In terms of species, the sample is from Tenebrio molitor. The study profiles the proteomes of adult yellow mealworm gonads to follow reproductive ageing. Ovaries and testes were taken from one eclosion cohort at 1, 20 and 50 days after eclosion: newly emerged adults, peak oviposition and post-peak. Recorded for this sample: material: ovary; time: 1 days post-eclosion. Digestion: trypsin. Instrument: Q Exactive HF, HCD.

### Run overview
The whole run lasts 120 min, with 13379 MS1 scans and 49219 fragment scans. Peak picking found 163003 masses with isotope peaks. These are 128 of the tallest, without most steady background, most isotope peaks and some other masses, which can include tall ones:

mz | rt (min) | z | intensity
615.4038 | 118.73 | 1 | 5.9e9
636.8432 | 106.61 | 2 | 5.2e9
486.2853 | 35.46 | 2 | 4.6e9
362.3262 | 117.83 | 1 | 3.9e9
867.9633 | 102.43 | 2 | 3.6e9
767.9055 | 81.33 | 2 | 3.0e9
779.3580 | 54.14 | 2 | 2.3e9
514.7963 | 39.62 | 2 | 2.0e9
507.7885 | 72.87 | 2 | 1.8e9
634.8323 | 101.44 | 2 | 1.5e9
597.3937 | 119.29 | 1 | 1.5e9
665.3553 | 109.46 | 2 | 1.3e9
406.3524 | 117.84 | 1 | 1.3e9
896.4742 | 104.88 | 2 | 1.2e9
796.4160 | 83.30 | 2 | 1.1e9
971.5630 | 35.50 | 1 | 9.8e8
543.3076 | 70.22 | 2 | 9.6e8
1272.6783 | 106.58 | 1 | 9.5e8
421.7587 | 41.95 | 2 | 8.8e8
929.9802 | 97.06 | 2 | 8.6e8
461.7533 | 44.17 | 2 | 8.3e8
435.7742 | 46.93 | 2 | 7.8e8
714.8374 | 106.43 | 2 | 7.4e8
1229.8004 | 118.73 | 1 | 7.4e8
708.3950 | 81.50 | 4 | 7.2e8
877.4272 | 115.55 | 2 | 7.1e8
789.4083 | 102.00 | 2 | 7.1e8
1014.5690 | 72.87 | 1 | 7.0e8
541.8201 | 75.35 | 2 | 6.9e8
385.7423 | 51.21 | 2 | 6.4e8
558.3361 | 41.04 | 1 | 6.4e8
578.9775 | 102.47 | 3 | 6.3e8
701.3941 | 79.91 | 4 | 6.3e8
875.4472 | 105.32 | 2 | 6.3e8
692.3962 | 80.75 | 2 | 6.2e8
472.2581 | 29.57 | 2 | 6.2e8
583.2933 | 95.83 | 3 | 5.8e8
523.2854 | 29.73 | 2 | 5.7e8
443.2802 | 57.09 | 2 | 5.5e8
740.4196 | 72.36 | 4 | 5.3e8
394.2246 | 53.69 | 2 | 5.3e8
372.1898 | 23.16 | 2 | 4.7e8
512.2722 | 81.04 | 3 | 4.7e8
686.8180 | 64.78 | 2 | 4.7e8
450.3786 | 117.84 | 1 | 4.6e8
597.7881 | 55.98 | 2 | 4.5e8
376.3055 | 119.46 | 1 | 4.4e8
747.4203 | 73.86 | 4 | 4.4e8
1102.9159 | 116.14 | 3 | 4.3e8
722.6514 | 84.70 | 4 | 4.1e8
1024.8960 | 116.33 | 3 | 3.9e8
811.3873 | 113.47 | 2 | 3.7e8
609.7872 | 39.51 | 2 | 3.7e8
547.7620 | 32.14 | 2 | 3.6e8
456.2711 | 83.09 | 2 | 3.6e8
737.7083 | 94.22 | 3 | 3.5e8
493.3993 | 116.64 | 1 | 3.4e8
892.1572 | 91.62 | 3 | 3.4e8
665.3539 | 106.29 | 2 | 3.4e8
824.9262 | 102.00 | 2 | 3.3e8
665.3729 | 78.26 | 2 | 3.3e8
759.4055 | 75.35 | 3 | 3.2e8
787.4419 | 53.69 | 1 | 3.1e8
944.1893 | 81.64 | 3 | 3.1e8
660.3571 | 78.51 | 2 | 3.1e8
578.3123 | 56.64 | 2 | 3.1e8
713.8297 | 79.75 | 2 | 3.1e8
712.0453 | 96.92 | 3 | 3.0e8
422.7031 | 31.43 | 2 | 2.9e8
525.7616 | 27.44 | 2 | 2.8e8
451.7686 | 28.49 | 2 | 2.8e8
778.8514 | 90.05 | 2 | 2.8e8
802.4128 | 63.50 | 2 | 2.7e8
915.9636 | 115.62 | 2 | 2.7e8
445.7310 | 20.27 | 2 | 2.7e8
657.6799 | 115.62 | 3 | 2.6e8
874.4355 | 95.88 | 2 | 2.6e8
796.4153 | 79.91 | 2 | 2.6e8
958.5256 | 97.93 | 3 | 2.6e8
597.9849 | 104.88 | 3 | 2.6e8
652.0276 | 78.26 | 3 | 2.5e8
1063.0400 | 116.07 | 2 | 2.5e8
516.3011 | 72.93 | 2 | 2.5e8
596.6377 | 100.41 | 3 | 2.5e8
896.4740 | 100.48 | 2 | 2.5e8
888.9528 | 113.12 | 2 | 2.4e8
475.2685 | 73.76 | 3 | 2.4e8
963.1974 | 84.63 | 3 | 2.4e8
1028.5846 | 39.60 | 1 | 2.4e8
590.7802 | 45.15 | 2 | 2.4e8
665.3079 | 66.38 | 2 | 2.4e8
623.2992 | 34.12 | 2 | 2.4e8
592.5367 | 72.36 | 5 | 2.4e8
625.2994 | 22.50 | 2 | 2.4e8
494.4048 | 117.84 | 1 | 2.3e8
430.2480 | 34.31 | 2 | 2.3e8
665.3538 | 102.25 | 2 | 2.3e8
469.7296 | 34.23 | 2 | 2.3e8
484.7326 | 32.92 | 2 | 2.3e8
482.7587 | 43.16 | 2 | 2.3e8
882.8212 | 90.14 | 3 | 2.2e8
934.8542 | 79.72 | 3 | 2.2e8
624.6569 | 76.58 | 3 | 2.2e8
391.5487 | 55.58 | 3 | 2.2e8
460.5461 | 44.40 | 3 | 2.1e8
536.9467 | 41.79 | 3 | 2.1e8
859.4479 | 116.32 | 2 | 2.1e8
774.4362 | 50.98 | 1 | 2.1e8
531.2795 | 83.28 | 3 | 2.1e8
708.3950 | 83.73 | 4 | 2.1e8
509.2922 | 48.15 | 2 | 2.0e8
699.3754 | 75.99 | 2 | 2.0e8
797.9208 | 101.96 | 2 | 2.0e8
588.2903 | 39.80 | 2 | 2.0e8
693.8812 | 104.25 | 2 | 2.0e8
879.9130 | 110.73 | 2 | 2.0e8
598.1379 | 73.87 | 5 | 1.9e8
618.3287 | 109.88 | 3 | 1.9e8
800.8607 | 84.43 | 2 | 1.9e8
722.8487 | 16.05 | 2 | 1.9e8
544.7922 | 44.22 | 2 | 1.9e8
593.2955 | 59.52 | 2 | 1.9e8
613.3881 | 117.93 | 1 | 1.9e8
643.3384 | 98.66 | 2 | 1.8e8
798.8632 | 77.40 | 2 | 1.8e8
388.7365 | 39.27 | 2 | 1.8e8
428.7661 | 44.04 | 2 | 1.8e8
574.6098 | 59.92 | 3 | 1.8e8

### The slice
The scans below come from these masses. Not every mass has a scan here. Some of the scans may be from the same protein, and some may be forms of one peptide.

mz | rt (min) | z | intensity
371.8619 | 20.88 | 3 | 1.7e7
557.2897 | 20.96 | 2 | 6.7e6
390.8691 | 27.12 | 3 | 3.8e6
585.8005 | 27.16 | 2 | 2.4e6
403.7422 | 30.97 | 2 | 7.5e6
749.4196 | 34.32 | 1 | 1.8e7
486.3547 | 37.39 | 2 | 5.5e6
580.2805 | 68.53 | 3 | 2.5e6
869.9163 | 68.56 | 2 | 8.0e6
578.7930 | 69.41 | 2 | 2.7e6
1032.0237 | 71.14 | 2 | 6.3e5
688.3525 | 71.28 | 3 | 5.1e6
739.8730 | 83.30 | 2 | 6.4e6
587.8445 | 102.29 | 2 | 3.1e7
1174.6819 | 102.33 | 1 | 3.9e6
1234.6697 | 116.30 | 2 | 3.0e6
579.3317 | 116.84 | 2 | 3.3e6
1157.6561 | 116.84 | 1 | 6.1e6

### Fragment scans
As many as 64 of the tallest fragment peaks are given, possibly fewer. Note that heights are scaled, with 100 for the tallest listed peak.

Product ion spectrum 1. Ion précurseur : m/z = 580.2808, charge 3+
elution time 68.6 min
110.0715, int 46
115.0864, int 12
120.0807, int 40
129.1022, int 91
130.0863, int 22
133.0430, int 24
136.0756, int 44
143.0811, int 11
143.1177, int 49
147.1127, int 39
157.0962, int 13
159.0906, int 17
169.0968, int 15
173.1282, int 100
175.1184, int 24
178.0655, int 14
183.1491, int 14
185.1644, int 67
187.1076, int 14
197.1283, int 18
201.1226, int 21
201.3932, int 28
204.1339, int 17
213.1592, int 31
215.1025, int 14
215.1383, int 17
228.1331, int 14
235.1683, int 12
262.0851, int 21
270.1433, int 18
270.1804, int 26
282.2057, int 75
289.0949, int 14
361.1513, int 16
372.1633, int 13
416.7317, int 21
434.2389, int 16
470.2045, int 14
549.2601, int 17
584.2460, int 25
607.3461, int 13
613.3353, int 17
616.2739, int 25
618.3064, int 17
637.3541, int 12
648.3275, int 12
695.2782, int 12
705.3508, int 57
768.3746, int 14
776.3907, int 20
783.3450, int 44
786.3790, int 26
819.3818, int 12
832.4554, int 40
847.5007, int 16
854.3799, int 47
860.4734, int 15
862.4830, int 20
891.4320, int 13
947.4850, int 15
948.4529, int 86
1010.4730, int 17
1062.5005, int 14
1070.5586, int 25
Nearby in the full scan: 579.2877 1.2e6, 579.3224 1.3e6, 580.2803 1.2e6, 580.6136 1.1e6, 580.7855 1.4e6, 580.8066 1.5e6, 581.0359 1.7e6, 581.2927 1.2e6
Match: TC(cam)VPASIGVAAQNC(cam)YK
Estimated probability: 0.99
Other possibilities: nothing close
Peak assignments: 147.1127 is y1 | 470.2045 is y3 | 584.2460 is y4 | 783.3450 is y6 | 854.3799 is y7 | 1010.4730 is y9 | 819.3818 is y15++ | 262.0851 is b2 | 361.1513 is b3 | 616.2739 is b6 | 786.3790 is b8 | 129.1022 is y1-H2O | 130.0863 is y1-NH3 | 695.2782 is y5-NH3 | 768.3746 is b8-H2O | 228.1331 is int. GVA | 270.1804 is int. IGV | 133.0430 is imm. C(cam) | 136.0756 is imm. Y

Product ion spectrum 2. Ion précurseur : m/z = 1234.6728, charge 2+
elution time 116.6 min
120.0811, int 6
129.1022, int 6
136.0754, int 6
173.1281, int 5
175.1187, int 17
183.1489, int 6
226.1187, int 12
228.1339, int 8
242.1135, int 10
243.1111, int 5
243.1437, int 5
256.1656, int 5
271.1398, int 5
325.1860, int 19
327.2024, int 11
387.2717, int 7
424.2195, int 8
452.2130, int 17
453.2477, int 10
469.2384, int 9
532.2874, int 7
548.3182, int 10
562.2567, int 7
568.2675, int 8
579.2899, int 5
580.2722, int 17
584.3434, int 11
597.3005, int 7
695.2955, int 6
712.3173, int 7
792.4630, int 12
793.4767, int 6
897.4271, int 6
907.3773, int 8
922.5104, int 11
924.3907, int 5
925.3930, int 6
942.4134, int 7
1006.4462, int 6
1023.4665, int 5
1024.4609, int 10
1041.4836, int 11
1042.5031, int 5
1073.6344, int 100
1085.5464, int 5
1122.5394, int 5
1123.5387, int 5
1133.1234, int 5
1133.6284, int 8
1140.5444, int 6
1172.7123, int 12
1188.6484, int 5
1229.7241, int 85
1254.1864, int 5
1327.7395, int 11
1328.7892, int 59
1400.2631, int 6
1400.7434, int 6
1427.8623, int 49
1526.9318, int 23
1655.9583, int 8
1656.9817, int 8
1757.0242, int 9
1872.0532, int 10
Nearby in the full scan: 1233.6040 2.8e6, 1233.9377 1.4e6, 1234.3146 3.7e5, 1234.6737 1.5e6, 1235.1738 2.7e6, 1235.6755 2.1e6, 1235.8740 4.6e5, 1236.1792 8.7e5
Match: SGPLNQDTEVVVGVPAIYLELVR
Estimated probability: 0.99
Other possibilities: nothing close
Peak assignments: 175.1187 is y1 | 387.2717 is y3 | 792.4630 is y6 | 1073.6344 is y9 | 1172.7123 is y10 | 1229.7241 is y11 | 1328.7892 is y12 | 1427.8623 is y13 | 1526.9318 is y14 | 1655.9583 is y15 | 1757.0242 is y16 | 1872.0532 is y17 | 242.1135 is b3 | 469.2384 is b5 | 597.3005 is b6 | 712.3173 is b7 | 942.4134 is b9 | 1041.4836 is b10 | 1140.5444 is b11 | 452.2130 is b5-NH3 | 579.2899 is b6-H2O | 580.2722 is b6-NH3 | 695.2955 is b7-NH3 | 924.3907 is b9-H2O | 925.3930 is b9-NH3 | 1023.4665 is b10-H2O | 1024.4609 is b10-NH3 | 1122.5394 is b11-H2O | 1123.5387 is b11-NH3 | 228.1339 is int. LN | 256.1656 is int. VVG | 325.1860 is int. PLN | 453.2477 is int. PLNQ | 136.0754 is imm. Y

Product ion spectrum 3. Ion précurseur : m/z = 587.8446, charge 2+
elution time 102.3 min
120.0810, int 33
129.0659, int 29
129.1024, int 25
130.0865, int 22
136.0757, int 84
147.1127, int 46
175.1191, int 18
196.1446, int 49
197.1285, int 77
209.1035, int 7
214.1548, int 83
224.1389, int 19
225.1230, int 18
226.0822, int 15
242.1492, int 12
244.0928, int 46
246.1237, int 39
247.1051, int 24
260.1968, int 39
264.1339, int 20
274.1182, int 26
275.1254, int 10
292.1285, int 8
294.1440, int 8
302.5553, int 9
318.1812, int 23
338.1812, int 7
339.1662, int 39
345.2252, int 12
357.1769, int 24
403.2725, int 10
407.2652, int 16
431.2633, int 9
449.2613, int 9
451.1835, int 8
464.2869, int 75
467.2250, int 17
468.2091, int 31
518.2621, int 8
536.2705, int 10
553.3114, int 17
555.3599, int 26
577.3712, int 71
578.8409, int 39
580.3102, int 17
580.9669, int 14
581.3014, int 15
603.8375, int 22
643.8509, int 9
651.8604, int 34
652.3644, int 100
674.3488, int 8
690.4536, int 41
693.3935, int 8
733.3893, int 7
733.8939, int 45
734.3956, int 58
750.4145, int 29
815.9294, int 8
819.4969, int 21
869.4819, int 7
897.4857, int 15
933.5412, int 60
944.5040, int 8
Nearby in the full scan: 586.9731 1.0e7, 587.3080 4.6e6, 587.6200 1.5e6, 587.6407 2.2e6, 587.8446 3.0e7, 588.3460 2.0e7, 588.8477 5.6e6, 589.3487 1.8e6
Match: QINEIIGFLK
Estimated probability: 0.99
Other possibilities: nothing close
Peak assignments: 147.1127 is y1 | 260.1968 is y2 | 407.2652 is y3 | 464.2869 is y4 | 577.3712 is y5 | 690.4536 is y6 | 819.4969 is y7 | 933.5412 is y8 | 242.1492 is b2 | 129.1024 is y1-H2O | 130.0865 is y1-NH3 | 224.1389 is b2-H2O | 225.1230 is b2-NH3 | 338.1812 is b3-H2O | 339.1662 is b3-NH3 | 467.2250 is b4-H2O | 468.2091 is b4-NH3 | 580.3102 is b5-H2O | 693.3935 is b6-H2O | 750.4145 is b7-H2O | 897.4857 is b8-H2O | 214.1548 is a2 | 578.8409 is precursor-H2O++ | 226.0822 is int. NE-H2O | 244.0928 is int. NE | 318.1812 is int. IGF | 357.1769 is int. INE | 431.2633 is int. IIGF | 120.0810 is imm. F

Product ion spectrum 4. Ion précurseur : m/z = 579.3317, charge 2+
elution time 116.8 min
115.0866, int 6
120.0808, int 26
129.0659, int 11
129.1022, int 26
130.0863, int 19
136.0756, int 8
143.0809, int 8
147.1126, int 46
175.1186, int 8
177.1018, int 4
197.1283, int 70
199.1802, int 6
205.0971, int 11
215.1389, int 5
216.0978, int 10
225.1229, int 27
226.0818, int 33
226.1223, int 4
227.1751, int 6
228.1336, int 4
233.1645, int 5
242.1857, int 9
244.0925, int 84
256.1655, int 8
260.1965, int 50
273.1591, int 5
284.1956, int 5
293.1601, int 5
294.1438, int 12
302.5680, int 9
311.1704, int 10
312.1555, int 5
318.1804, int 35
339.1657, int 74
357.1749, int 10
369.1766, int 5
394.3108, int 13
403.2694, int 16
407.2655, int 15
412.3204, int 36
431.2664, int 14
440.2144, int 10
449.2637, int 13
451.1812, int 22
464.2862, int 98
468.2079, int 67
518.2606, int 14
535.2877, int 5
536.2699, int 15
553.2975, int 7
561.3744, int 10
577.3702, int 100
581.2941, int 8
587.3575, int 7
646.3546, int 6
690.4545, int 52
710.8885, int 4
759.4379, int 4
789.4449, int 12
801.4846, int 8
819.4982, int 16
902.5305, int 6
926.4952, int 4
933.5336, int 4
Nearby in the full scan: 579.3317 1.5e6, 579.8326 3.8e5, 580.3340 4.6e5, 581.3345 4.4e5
Relative to scan 3, the neutral mass is about 17.03 Da lighter. The peaks in common include that scan's y1, y2, y3, y4, y5, y6, y7 and y8. Shifted by that mass: scan 3's b2 to 225.1229.
Match: (pyro)-QINEIIGFLK
Estimated probability: 0.99
Other possibilities: nothing close
Peak assignments: 147.1126 is y1 | 260.1965 is y2 | 407.2655 is y3 | 464.2862 is y4 | 577.3702 is y5 | 690.4545 is y6 | 819.4982 is y7 | 933.5336 is y8 | 225.1229 is b2 | 339.1657 is b3 | 468.2079 is b4 | 581.2941 is b5 | 129.1022 is y1-H2O | 130.0863 is y1-NH3 | 242.1857 is y2-H2O | 801.4846 is y7-H2O | 451.1812 is b4-NH3 | 197.1283 is a2 | 311.1704 is a3 | 440.2144 is a4 | 553.2975 is a5 | 177.1018 is int. GF-CO | 199.1802 is int. II-CO | 205.0971 is int. GF | 216.0978 is int. NE-CO | 226.0818 is int. NE-H2O | 227.1751 is int. II | 228.1336 is int. IN | 244.0925 is int. NE | 284.1956 is int. IIG | 318.1804 is int. IGF | 357.1749 is int. INE | 431.2664 is int. IIGF | 120.0808 is imm. F

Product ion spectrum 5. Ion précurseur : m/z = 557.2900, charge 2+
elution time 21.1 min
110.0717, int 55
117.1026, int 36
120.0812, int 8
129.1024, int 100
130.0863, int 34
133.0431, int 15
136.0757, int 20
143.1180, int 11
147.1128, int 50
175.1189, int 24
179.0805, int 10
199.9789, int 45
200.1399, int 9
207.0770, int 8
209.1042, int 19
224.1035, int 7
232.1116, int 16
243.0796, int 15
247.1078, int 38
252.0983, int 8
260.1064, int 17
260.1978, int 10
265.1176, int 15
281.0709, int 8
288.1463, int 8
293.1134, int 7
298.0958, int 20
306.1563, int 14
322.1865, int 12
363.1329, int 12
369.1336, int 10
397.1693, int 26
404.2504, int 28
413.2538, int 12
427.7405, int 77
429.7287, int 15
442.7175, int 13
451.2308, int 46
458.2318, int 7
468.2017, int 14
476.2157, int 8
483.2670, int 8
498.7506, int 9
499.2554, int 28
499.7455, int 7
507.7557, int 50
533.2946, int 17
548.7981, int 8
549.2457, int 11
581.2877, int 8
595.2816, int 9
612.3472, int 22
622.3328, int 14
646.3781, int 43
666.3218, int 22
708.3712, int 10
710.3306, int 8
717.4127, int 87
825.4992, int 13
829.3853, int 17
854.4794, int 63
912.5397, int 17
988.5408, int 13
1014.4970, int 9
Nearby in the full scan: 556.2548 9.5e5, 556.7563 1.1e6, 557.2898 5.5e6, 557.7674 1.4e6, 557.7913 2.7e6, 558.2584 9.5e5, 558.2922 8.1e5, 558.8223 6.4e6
Match: VC(cam)HALESGLK
Estimated probability: 0.99
Other possibilities: nothing close
Peak assignments: 147.1128 is y1 | 260.1978 is y2 | 404.2504 is y4 | 533.2946 is y5 | 646.3781 is y6 | 717.4127 is y7 | 854.4794 is y8 | 427.7405 is y8++ | 1014.4970 is y9 | 507.7557 is y9++ | 260.1064 is b2 | 397.1693 is b3 | 468.2017 is b4 | 581.2877 is b5 | 710.3306 is b6 | 129.1024 is y1-H2O | 130.0863 is y1-NH3 | 498.7506 is y9-H2O++ | 232.1116 is a2 | 209.1042 is int. HA | 298.0958 is int. C(cam)H | 322.1865 is int. HAL | 369.1336 is int. C(cam)HA | 451.2308 is int. HALE | 110.0717 is imm. H | 133.0431 is imm. C(cam)

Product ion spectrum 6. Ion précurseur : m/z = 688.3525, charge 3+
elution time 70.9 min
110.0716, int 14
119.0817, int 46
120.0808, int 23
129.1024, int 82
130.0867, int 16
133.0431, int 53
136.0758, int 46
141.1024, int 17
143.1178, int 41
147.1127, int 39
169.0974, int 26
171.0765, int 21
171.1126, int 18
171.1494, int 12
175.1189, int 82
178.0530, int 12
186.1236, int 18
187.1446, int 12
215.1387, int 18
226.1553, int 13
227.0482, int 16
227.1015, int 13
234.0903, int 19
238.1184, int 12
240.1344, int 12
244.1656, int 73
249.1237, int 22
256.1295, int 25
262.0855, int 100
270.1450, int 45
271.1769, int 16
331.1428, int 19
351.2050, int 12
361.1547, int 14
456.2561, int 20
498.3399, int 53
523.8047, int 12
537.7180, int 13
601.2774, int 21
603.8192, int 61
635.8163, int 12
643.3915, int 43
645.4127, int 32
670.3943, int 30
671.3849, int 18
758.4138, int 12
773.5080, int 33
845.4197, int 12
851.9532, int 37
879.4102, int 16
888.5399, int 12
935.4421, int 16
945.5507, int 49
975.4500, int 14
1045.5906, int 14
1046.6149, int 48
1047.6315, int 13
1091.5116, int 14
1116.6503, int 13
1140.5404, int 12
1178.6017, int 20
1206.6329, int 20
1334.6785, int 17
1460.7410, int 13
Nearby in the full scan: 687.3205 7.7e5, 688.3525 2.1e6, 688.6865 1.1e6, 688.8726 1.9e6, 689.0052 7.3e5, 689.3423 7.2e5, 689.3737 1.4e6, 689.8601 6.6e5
Against scan 1, the neutral mass is about 324.22 Da heavier. The peaks in common include that scan's b2, b3 and y1. Shifted by that mass: that scan's y7 to 1178.6017 (y10 here), y9 to 1334.6785 (y12 here).
Match: TC(cam)VPASIGVAAQNC(cam)YKVPK
Estimated probability: 0.90
Other possibilities: nothing close
Peak assignments: 147.1127 is y1 | 244.1656 is y2 | 1178.6017 is y10 | 1334.6785 is y12 | 851.9532 is y16++ | 262.0855 is b2 | 361.1547 is b3 | 129.1024 is y1-H2O | 130.0867 is y1-NH3 | 226.1553 is y2-H2O | 234.0903 is a2 | 238.1184 is int. PAS-H2O | 256.1295 is int. PAS | 133.0431 is imm. C(cam) | 136.0758 is imm. Y
Further peaks fit a co-eluting peptide: GLC(cam)TGDKFPILR (2+, m/z 688.87): 171.1126 is b2 | 175.1189 is y1 | 331.1428 is b3 | 498.3399 is y4 | 645.4127 is y5 | 773.5080 is y6 | 945.5507 is y8 | 1206.6329 is y10

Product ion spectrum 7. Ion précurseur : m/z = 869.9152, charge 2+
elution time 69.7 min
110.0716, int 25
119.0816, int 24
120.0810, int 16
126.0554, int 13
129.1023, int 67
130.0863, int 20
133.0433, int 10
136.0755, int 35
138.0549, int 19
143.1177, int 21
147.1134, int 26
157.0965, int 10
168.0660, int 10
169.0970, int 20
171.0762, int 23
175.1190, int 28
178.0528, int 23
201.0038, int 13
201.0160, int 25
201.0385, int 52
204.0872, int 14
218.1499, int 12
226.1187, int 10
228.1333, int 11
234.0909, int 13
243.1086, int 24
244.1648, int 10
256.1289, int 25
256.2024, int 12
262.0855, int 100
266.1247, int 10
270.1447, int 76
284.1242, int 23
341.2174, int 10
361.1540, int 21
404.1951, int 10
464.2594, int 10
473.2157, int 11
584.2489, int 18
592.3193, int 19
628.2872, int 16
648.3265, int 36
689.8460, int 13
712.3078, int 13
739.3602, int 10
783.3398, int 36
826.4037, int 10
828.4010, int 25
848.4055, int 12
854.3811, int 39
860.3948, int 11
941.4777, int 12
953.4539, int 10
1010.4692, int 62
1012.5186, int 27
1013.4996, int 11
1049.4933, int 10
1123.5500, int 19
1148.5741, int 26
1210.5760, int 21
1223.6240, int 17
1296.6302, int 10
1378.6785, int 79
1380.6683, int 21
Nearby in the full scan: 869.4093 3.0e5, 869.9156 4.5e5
The same neutral mass as scan 1, at another charge. Recurring here: scan 1's b2, b3, y1, y4, y6, y7 and y9.
Match: TC(cam)VPASIGVAAQNC(cam)YK
Estimated probability: 0.99
Other possibilities: nothing close
Peak assignments: 147.1134 is y1 | 584.2489 is y4 | 712.3078 is y5 | 783.3398 is y6 | 854.3811 is y7 | 953.4539 is y8 | 1010.4692 is y9 | 1123.5500 is y10 | 1210.5760 is y11 | 1378.6785 is y13 | 689.8460 is y13++ | 262.0855 is b2 | 361.1540 is b3 | 129.1023 is y1-H2O | 130.0863 is y1-NH3 | 234.0909 is a2 | 228.1333 is int. GVA | 256.1289 is int. PAS | 341.2174 is int. IGVA | 133.0433 is imm. C(cam) | 136.0755 is imm. Y

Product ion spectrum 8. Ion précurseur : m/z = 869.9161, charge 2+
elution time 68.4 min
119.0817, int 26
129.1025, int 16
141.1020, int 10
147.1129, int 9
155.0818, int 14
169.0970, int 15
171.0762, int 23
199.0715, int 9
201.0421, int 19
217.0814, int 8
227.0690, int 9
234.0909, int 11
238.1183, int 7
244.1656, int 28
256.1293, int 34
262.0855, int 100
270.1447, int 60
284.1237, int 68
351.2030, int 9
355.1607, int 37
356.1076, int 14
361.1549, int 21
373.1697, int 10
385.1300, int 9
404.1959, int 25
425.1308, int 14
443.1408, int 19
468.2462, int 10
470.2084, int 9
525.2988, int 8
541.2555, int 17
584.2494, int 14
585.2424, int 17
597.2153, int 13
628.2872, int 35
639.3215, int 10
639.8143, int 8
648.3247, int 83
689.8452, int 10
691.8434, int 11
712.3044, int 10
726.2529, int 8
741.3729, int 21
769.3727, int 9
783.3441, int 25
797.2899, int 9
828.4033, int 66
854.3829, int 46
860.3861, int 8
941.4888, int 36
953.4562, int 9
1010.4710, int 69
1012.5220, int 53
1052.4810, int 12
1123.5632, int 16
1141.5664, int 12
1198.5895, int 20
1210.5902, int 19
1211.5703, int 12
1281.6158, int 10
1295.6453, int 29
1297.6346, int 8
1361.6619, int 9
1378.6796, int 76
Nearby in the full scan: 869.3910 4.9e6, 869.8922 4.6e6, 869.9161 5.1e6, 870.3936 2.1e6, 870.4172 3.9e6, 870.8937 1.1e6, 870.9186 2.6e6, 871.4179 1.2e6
The same precursor as scan 7. Recurring here: that scan's y6, y7, y8, y9, y10, y11, y13 and y13++.
Match: TC(cam)VPASIGVAAQNC(cam)YK
Estimated probability: 0.99
Other possibilities: nothing close
Peak assignments: 147.1129 is y1 | 470.2084 is y3 | 584.2494 is y4 | 712.3044 is y5 | 783.3441 is y6 | 854.3829 is y7 | 953.4562 is y8 | 1010.4710 is y9 | 1123.5632 is y10 | 1210.5902 is y11 | 1281.6158 is y12 | 1378.6796 is y13 | 689.8452 is y13++ | 262.0855 is b2 | 361.1549 is b3 | 129.1025 is y1-H2O | 1361.6619 is y13-NH3 | 234.0909 is a2 | 238.1183 is int. PAS-H2O | 256.1293 is int. PAS

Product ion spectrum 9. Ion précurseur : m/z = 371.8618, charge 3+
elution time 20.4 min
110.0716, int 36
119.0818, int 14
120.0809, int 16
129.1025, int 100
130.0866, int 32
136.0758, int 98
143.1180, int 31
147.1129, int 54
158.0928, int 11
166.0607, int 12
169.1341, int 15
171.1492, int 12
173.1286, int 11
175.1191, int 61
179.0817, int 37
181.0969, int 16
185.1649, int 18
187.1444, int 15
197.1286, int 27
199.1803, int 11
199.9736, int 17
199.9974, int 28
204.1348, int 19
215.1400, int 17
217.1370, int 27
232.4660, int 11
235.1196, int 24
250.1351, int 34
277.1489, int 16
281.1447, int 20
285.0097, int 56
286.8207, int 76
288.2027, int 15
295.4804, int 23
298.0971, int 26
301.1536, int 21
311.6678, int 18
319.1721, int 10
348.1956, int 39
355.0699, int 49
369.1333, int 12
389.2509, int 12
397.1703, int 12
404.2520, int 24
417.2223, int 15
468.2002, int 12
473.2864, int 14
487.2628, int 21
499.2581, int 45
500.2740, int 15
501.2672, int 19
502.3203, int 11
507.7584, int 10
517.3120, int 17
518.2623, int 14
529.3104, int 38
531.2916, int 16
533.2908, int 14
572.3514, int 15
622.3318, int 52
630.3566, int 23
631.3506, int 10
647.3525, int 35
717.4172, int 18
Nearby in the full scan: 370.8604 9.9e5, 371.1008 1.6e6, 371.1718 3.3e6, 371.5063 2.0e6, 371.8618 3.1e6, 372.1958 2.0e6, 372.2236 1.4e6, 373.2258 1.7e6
Same neutral mass as scan 5, in a different charge state. Recurring here: that scan's b3, b4, y1, y4, y5, y7 and y9++.
Match: VC(cam)HALESGLK
Estimated probability: 0.90
Other possibilities: nothing close
Peak assignments: 147.1129 is y1 | 404.2520 is y4 | 533.2908 is y5 | 717.4172 is y7 | 507.7584 is y9++ | 397.1703 is b3 | 468.2002 is b4 | 129.1025 is y1-H2O | 130.0866 is y1-NH3 | 110.0716 is imm. H

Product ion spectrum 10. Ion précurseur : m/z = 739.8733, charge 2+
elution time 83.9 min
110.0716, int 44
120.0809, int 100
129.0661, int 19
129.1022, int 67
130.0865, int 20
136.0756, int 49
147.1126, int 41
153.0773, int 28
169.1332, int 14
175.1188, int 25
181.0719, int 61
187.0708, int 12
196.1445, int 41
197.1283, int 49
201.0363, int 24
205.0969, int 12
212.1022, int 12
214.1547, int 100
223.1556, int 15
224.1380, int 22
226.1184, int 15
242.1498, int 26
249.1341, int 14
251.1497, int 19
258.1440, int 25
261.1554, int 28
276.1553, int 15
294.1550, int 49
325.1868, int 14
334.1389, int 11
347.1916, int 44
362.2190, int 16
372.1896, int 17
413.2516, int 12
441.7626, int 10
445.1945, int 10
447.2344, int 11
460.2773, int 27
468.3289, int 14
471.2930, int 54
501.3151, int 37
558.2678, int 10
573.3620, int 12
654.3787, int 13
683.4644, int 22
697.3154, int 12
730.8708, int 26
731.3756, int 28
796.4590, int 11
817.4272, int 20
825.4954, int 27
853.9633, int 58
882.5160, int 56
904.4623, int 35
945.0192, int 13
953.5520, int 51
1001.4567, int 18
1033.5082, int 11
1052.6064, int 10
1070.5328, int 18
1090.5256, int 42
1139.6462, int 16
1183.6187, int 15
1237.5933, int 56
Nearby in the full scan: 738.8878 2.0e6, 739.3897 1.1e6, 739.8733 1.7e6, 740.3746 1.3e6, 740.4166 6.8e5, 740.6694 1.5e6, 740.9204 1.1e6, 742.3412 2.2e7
Match: QIFGESDELIAEK
Estimated probability: 0.99
Other possibilities: nothing close
Peak assignments: 147.1126 is y1 | 276.1553 is y2 | 347.1916 is y3 | 460.2773 is y4 | 573.3620 is y5 | 817.4272 is y7 | 904.4623 is y8 | 1033.5082 is y9 | 1090.5256 is y10 | 1237.5933 is y11 | 242.1498 is b2 | 129.1022 is y1-H2O | 130.0865 is y1-NH3 | 258.1440 is y2-H2O | 224.1380 is b2-H2O | 372.1896 is b3-NH3 | 1001.4567 is b9-H2O | 214.1547 is a2 | 730.8708 is precursor-H2O++ | 334.1389 is int. FGE | 445.1945 is int. SDEL | 120.0809 is imm. F | 731.3756 is precursor-H2O++ M+1

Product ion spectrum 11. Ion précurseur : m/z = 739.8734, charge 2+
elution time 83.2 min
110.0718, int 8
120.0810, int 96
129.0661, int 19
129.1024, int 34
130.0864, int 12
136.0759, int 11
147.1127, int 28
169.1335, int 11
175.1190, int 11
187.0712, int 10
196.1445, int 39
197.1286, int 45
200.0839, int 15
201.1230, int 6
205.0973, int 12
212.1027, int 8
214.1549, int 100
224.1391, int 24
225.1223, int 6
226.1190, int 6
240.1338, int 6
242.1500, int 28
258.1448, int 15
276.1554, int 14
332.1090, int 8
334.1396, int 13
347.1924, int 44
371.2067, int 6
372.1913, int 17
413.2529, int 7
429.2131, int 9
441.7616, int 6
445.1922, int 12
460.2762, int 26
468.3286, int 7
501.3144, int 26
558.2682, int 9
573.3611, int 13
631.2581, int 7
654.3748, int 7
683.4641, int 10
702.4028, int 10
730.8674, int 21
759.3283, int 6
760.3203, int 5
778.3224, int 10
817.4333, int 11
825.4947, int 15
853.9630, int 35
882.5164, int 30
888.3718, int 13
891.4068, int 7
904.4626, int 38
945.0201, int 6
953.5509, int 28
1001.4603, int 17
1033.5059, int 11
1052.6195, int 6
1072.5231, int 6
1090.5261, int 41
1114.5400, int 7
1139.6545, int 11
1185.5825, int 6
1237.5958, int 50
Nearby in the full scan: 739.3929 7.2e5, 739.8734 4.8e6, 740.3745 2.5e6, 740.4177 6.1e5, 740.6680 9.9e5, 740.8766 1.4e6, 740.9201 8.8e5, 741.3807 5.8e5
Same precursor as scan 10. The peaks in common include that scan's y3, y4, y5, y7, y8, y9, y10 and y11.
Match: QIFGESDELIAEK
Estimated probability: 0.99
Other possibilities: nothing close
Peak assignments: 147.1127 is y1 | 276.1554 is y2 | 347.1924 is y3 | 460.2762 is y4 | 573.3611 is y5 | 702.4028 is y6 | 817.4333 is y7 | 904.4626 is y8 | 1033.5059 is y9 | 1090.5261 is y10 | 1237.5958 is y11 | 242.1500 is b2 | 129.1024 is y1-H2O | 130.0864 is y1-NH3 | 258.1448 is y2-H2O | 1072.5231 is y10-H2O | 224.1391 is b2-H2O | 225.1223 is b2-NH3 | 371.2067 is b3-H2O | 372.1913 is b3-NH3 | 429.2131 is b4-NH3 | 759.3283 is b7-H2O | 760.3203 is b7-NH3 | 888.3718 is b8-H2O | 1001.4603 is b9-H2O | 1114.5400 is b10-H2O | 1185.5825 is b11-H2O | 214.1549 is a2 | 730.8674 is precursor-H2O++ | 187.0712 is int. GE | 205.0973 is int. FG | 332.1090 is int. ESD | 334.1396 is int. FGE | 445.1922 is int. SDEL | 120.0810 is imm. F

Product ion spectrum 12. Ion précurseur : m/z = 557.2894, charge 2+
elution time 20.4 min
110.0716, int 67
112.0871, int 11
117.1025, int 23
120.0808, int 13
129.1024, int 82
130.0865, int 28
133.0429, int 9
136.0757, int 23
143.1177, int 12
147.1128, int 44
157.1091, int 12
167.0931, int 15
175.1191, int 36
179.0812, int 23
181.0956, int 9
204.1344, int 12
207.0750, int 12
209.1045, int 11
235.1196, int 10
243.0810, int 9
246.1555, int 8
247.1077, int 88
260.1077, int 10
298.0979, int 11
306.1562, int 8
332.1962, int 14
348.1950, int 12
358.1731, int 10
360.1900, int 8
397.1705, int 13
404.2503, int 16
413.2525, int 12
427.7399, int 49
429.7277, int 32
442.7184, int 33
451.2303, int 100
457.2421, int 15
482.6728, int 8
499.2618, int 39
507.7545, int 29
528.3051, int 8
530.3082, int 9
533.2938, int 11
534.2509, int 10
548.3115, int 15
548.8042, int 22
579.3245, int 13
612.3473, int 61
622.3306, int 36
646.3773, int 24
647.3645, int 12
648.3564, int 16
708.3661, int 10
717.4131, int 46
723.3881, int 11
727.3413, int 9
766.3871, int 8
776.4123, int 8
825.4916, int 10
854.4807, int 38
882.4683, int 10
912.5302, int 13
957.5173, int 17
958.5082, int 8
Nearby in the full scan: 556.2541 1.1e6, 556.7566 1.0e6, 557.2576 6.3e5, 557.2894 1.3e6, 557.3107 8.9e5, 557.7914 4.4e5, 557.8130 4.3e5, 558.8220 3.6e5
The same neutral mass as scan 9, at another charge and at about the same time. The peaks in common include that scan's y1, y4, y5, y7 and y9++.
Match: VC(cam)HALESGLK
Estimated probability: 0.99
Other possibilities: nothing close
Peak assignments: 147.1128 is y1 | 404.2503 is y4 | 533.2938 is y5 | 646.3773 is y6 | 717.4131 is y7 | 854.4807 is y8 | 427.7399 is y8++ | 507.7545 is y9++ | 260.1077 is b2 | 129.1024 is y1-H2O | 130.0865 is y1-NH3 | 451.2303 is int. HALE | 110.0716 is imm. H | 133.0429 is imm. C(cam)

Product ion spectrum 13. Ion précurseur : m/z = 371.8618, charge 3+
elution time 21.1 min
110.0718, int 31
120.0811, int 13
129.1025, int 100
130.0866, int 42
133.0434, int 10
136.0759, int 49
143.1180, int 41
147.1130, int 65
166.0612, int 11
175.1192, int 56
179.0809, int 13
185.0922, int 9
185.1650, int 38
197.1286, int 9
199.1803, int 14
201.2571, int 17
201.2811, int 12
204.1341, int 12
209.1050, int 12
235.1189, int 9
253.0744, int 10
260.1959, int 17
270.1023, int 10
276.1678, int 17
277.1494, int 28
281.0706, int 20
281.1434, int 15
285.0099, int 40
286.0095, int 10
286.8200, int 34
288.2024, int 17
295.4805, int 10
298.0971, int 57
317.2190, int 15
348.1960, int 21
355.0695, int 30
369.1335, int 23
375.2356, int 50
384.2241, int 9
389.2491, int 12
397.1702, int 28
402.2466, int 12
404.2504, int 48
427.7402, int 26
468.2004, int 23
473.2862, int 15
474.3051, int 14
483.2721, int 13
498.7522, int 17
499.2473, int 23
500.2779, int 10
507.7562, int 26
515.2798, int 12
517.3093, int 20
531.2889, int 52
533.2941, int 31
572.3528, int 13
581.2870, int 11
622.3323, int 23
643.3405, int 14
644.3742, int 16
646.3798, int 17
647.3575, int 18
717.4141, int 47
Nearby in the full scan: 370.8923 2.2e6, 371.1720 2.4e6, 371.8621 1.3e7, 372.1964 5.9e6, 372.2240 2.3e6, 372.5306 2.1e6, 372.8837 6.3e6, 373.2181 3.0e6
Same precursor as scan 9. Recurring here: that scan's b3, b4, y1, y4, y5, y7 and y9++.
Match: VC(cam)HALESGLK
Estimated probability: 0.99
Other possibilities: nothing close
Peak assignments: 147.1130 is y1 | 260.1959 is y2 | 317.2190 is y3 | 404.2504 is y4 | 533.2941 is y5 | 646.3798 is y6 | 717.4141 is y7 | 427.7402 is y8++ | 507.7562 is y9++ | 397.1702 is b3 | 468.2004 is b4 | 581.2870 is b5 | 129.1025 is y1-H2O | 130.0866 is y1-NH3 | 515.2798 is y5-H2O | 498.7522 is y9-H2O++ | 499.2473 is y9-NH3++ | 369.1335 is int. C(cam)HA | 110.0718 is imm. H | 133.0434 is imm. C(cam)

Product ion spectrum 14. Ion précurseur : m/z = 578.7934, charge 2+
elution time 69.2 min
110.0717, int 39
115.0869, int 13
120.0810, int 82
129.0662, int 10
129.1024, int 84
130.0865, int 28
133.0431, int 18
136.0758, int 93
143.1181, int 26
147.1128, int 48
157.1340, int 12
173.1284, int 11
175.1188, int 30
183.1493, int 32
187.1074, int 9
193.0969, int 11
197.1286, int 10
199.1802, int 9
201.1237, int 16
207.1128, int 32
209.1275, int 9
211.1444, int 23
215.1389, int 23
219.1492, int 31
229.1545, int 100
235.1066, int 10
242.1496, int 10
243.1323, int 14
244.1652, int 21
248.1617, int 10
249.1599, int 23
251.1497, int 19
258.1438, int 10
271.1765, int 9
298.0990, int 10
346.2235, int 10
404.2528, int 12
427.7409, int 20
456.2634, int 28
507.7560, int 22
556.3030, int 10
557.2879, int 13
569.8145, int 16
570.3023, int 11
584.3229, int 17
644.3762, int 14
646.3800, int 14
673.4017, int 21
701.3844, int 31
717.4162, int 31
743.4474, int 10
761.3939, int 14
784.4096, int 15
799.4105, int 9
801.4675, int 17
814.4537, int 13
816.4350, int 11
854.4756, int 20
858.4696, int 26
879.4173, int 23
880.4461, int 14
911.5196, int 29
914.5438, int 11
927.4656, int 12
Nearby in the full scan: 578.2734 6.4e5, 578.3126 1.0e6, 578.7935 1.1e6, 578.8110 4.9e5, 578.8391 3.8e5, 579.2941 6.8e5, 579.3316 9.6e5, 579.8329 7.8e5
Relative to scan 5, the neutral mass is about 43.01 Da heavier. The peaks in common include scan 5's y1, y4, y6, y7, y8, y8++ and y9++.
Match: (carb)-VC(cam)HALESGLK
Estimated probability: 0.85
Other possibilities: nothing close
Peak assignments: 147.1128 is y1 | 404.2528 is y4 | 646.3800 is y6 | 717.4162 is y7 | 854.4756 is y8 | 427.7409 is y8++ | 507.7560 is y9++ | 129.1024 is y1-H2O | 130.0865 is y1-NH3 | 258.1438 is y5-H2O++ | 115.0869 is a1 | 110.0717 is imm. H | 133.0431 is imm. C(cam)

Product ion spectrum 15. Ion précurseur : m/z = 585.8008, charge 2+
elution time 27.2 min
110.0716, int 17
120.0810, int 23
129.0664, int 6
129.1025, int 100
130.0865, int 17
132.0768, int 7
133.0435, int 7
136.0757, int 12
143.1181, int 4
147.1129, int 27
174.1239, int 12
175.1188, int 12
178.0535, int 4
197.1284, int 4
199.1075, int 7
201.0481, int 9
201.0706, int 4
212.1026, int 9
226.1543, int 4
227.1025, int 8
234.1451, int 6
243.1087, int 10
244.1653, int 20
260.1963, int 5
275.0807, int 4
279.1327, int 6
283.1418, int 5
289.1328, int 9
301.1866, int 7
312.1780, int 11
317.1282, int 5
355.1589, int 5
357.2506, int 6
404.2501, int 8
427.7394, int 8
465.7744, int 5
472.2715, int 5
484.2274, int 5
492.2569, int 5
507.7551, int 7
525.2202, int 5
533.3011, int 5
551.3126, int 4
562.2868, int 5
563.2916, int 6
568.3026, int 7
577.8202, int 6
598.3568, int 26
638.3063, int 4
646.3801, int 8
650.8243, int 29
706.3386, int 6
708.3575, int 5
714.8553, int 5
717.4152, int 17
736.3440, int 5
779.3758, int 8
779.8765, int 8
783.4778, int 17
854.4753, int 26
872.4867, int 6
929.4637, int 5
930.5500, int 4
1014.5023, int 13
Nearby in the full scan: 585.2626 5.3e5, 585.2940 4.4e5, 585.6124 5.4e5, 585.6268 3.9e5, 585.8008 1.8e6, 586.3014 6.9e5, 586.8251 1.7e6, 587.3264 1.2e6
Relative to scan 5, this peptide measures about 57.02 Da heavier. Recurring here: scan 5's y2, y4, y6, y7, y8, y8++, y9 and y9++. Shifted by that mass: scan 5's b2 to 317.1282, b4 to 525.2202, b5 to 638.3063.
Match: (cam)-VC(cam)HALESGLK
Estimated probability: 0.90
Other possibilities: nothing close
Peak assignments: 147.1129 is y1 | 260.1963 is y2 | 404.2501 is y4 | 646.3801 is y6 | 717.4152 is y7 | 854.4753 is y8 | 427.7394 is y8++ | 1014.5023 is y9 | 507.7551 is y9++ | 317.1282 is b2 | 525.2202 is b4 | 638.3063 is b5 | 130.0865 is y1-NH3 | 129.1025 is a1 | 289.1328 is a2 | 110.0716 is imm. H | 133.0435 is imm. C(cam)

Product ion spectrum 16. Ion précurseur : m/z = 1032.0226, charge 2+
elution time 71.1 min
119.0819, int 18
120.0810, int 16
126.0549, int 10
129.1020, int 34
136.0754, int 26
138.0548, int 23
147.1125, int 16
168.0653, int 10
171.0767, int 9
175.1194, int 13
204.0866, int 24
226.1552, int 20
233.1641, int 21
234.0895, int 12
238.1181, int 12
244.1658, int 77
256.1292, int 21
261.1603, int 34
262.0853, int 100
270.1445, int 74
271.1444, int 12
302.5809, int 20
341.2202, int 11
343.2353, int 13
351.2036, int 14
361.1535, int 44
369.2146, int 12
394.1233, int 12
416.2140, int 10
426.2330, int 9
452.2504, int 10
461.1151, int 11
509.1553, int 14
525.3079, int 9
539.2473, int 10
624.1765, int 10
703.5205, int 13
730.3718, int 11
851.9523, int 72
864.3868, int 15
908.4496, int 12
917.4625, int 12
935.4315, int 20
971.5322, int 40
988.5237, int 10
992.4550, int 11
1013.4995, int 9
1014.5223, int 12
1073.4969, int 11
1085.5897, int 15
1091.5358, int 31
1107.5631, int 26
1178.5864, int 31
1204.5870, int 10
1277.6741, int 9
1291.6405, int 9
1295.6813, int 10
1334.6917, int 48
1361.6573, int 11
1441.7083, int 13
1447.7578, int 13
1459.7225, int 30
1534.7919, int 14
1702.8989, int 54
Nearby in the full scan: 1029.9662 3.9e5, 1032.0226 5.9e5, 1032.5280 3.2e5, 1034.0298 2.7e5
Same neutral mass as scan 6, at another charge and at about the same time. Recurring here: that scan's b2, b3, y1, y2, y10, y12 and y16++.
Match: TC(cam)VPASIGVAAQNC(cam)YKVPK
Estimated probability: 0.99
Other possibilities: nothing close
Peak assignments: 147.1125 is y1 | 244.1658 is y2 | 343.2353 is y3 | 1107.5631 is y9 | 1178.5864 is y10 | 1277.6741 is y11 | 1334.6917 is y12 | 1447.7578 is y13 | 1534.7919 is y14 | 1702.8989 is y16 | 851.9523 is y16++ | 262.0853 is b2 | 361.1535 is b3 | 129.1020 is y1-H2O | 226.1552 is y2-H2O | 234.0895 is a2 | 238.1181 is int. PAS-H2O | 256.1292 is int. PAS | 341.2202 is int. IGVA | 369.2146 is int. PASI | 426.2330 is int. PASIG | 136.0754 is imm. Y

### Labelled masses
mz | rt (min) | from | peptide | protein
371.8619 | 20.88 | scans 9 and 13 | VC(cam)HALESGLK | tpi
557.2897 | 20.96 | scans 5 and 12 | VC(cam)HALESGLK | tpi
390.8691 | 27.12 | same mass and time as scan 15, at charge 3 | (cam)-VC(cam)HALESGLK | tpi
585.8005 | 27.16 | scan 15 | (cam)-VC(cam)HALESGLK | tpi
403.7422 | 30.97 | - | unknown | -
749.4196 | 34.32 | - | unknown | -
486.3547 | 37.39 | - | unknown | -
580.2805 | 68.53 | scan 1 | TC(cam)VPASIGVAAQNC(cam)YK | tpi
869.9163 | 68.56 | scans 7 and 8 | TC(cam)VPASIGVAAQNC(cam)YK | tpi
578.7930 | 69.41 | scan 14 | (carb)-VC(cam)HALESGLK | tpi
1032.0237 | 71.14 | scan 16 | TC(cam)VPASIGVAAQNC(cam)YKVPK | tpi
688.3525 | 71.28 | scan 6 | TC(cam)VPASIGVAAQNC(cam)YKVPK | tpi
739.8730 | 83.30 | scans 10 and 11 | QIFGESDELIAEK | tpi
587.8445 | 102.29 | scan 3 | QINEIIGFLK | tpi
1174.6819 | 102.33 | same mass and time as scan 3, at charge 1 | QINEIIGFLK | tpi
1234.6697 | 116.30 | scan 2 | SGPLNQDTEVVVGVPAIYLELVR | tpi
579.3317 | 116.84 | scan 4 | (pyro)-QINEIIGFLK | tpi
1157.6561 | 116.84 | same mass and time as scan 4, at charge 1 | (pyro)-QINEIIGFLK | tpi

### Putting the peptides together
- Scans 1, 2, 3, 4, 5, 6, 7, 8, 9, 10, 11, 12, 13, 14, 15 and 16: 6 peptides of Triosephosphate isomerase (tpi, Q8MPF2). These scans cover residues 19-70 and 99-121 of its 247 residues.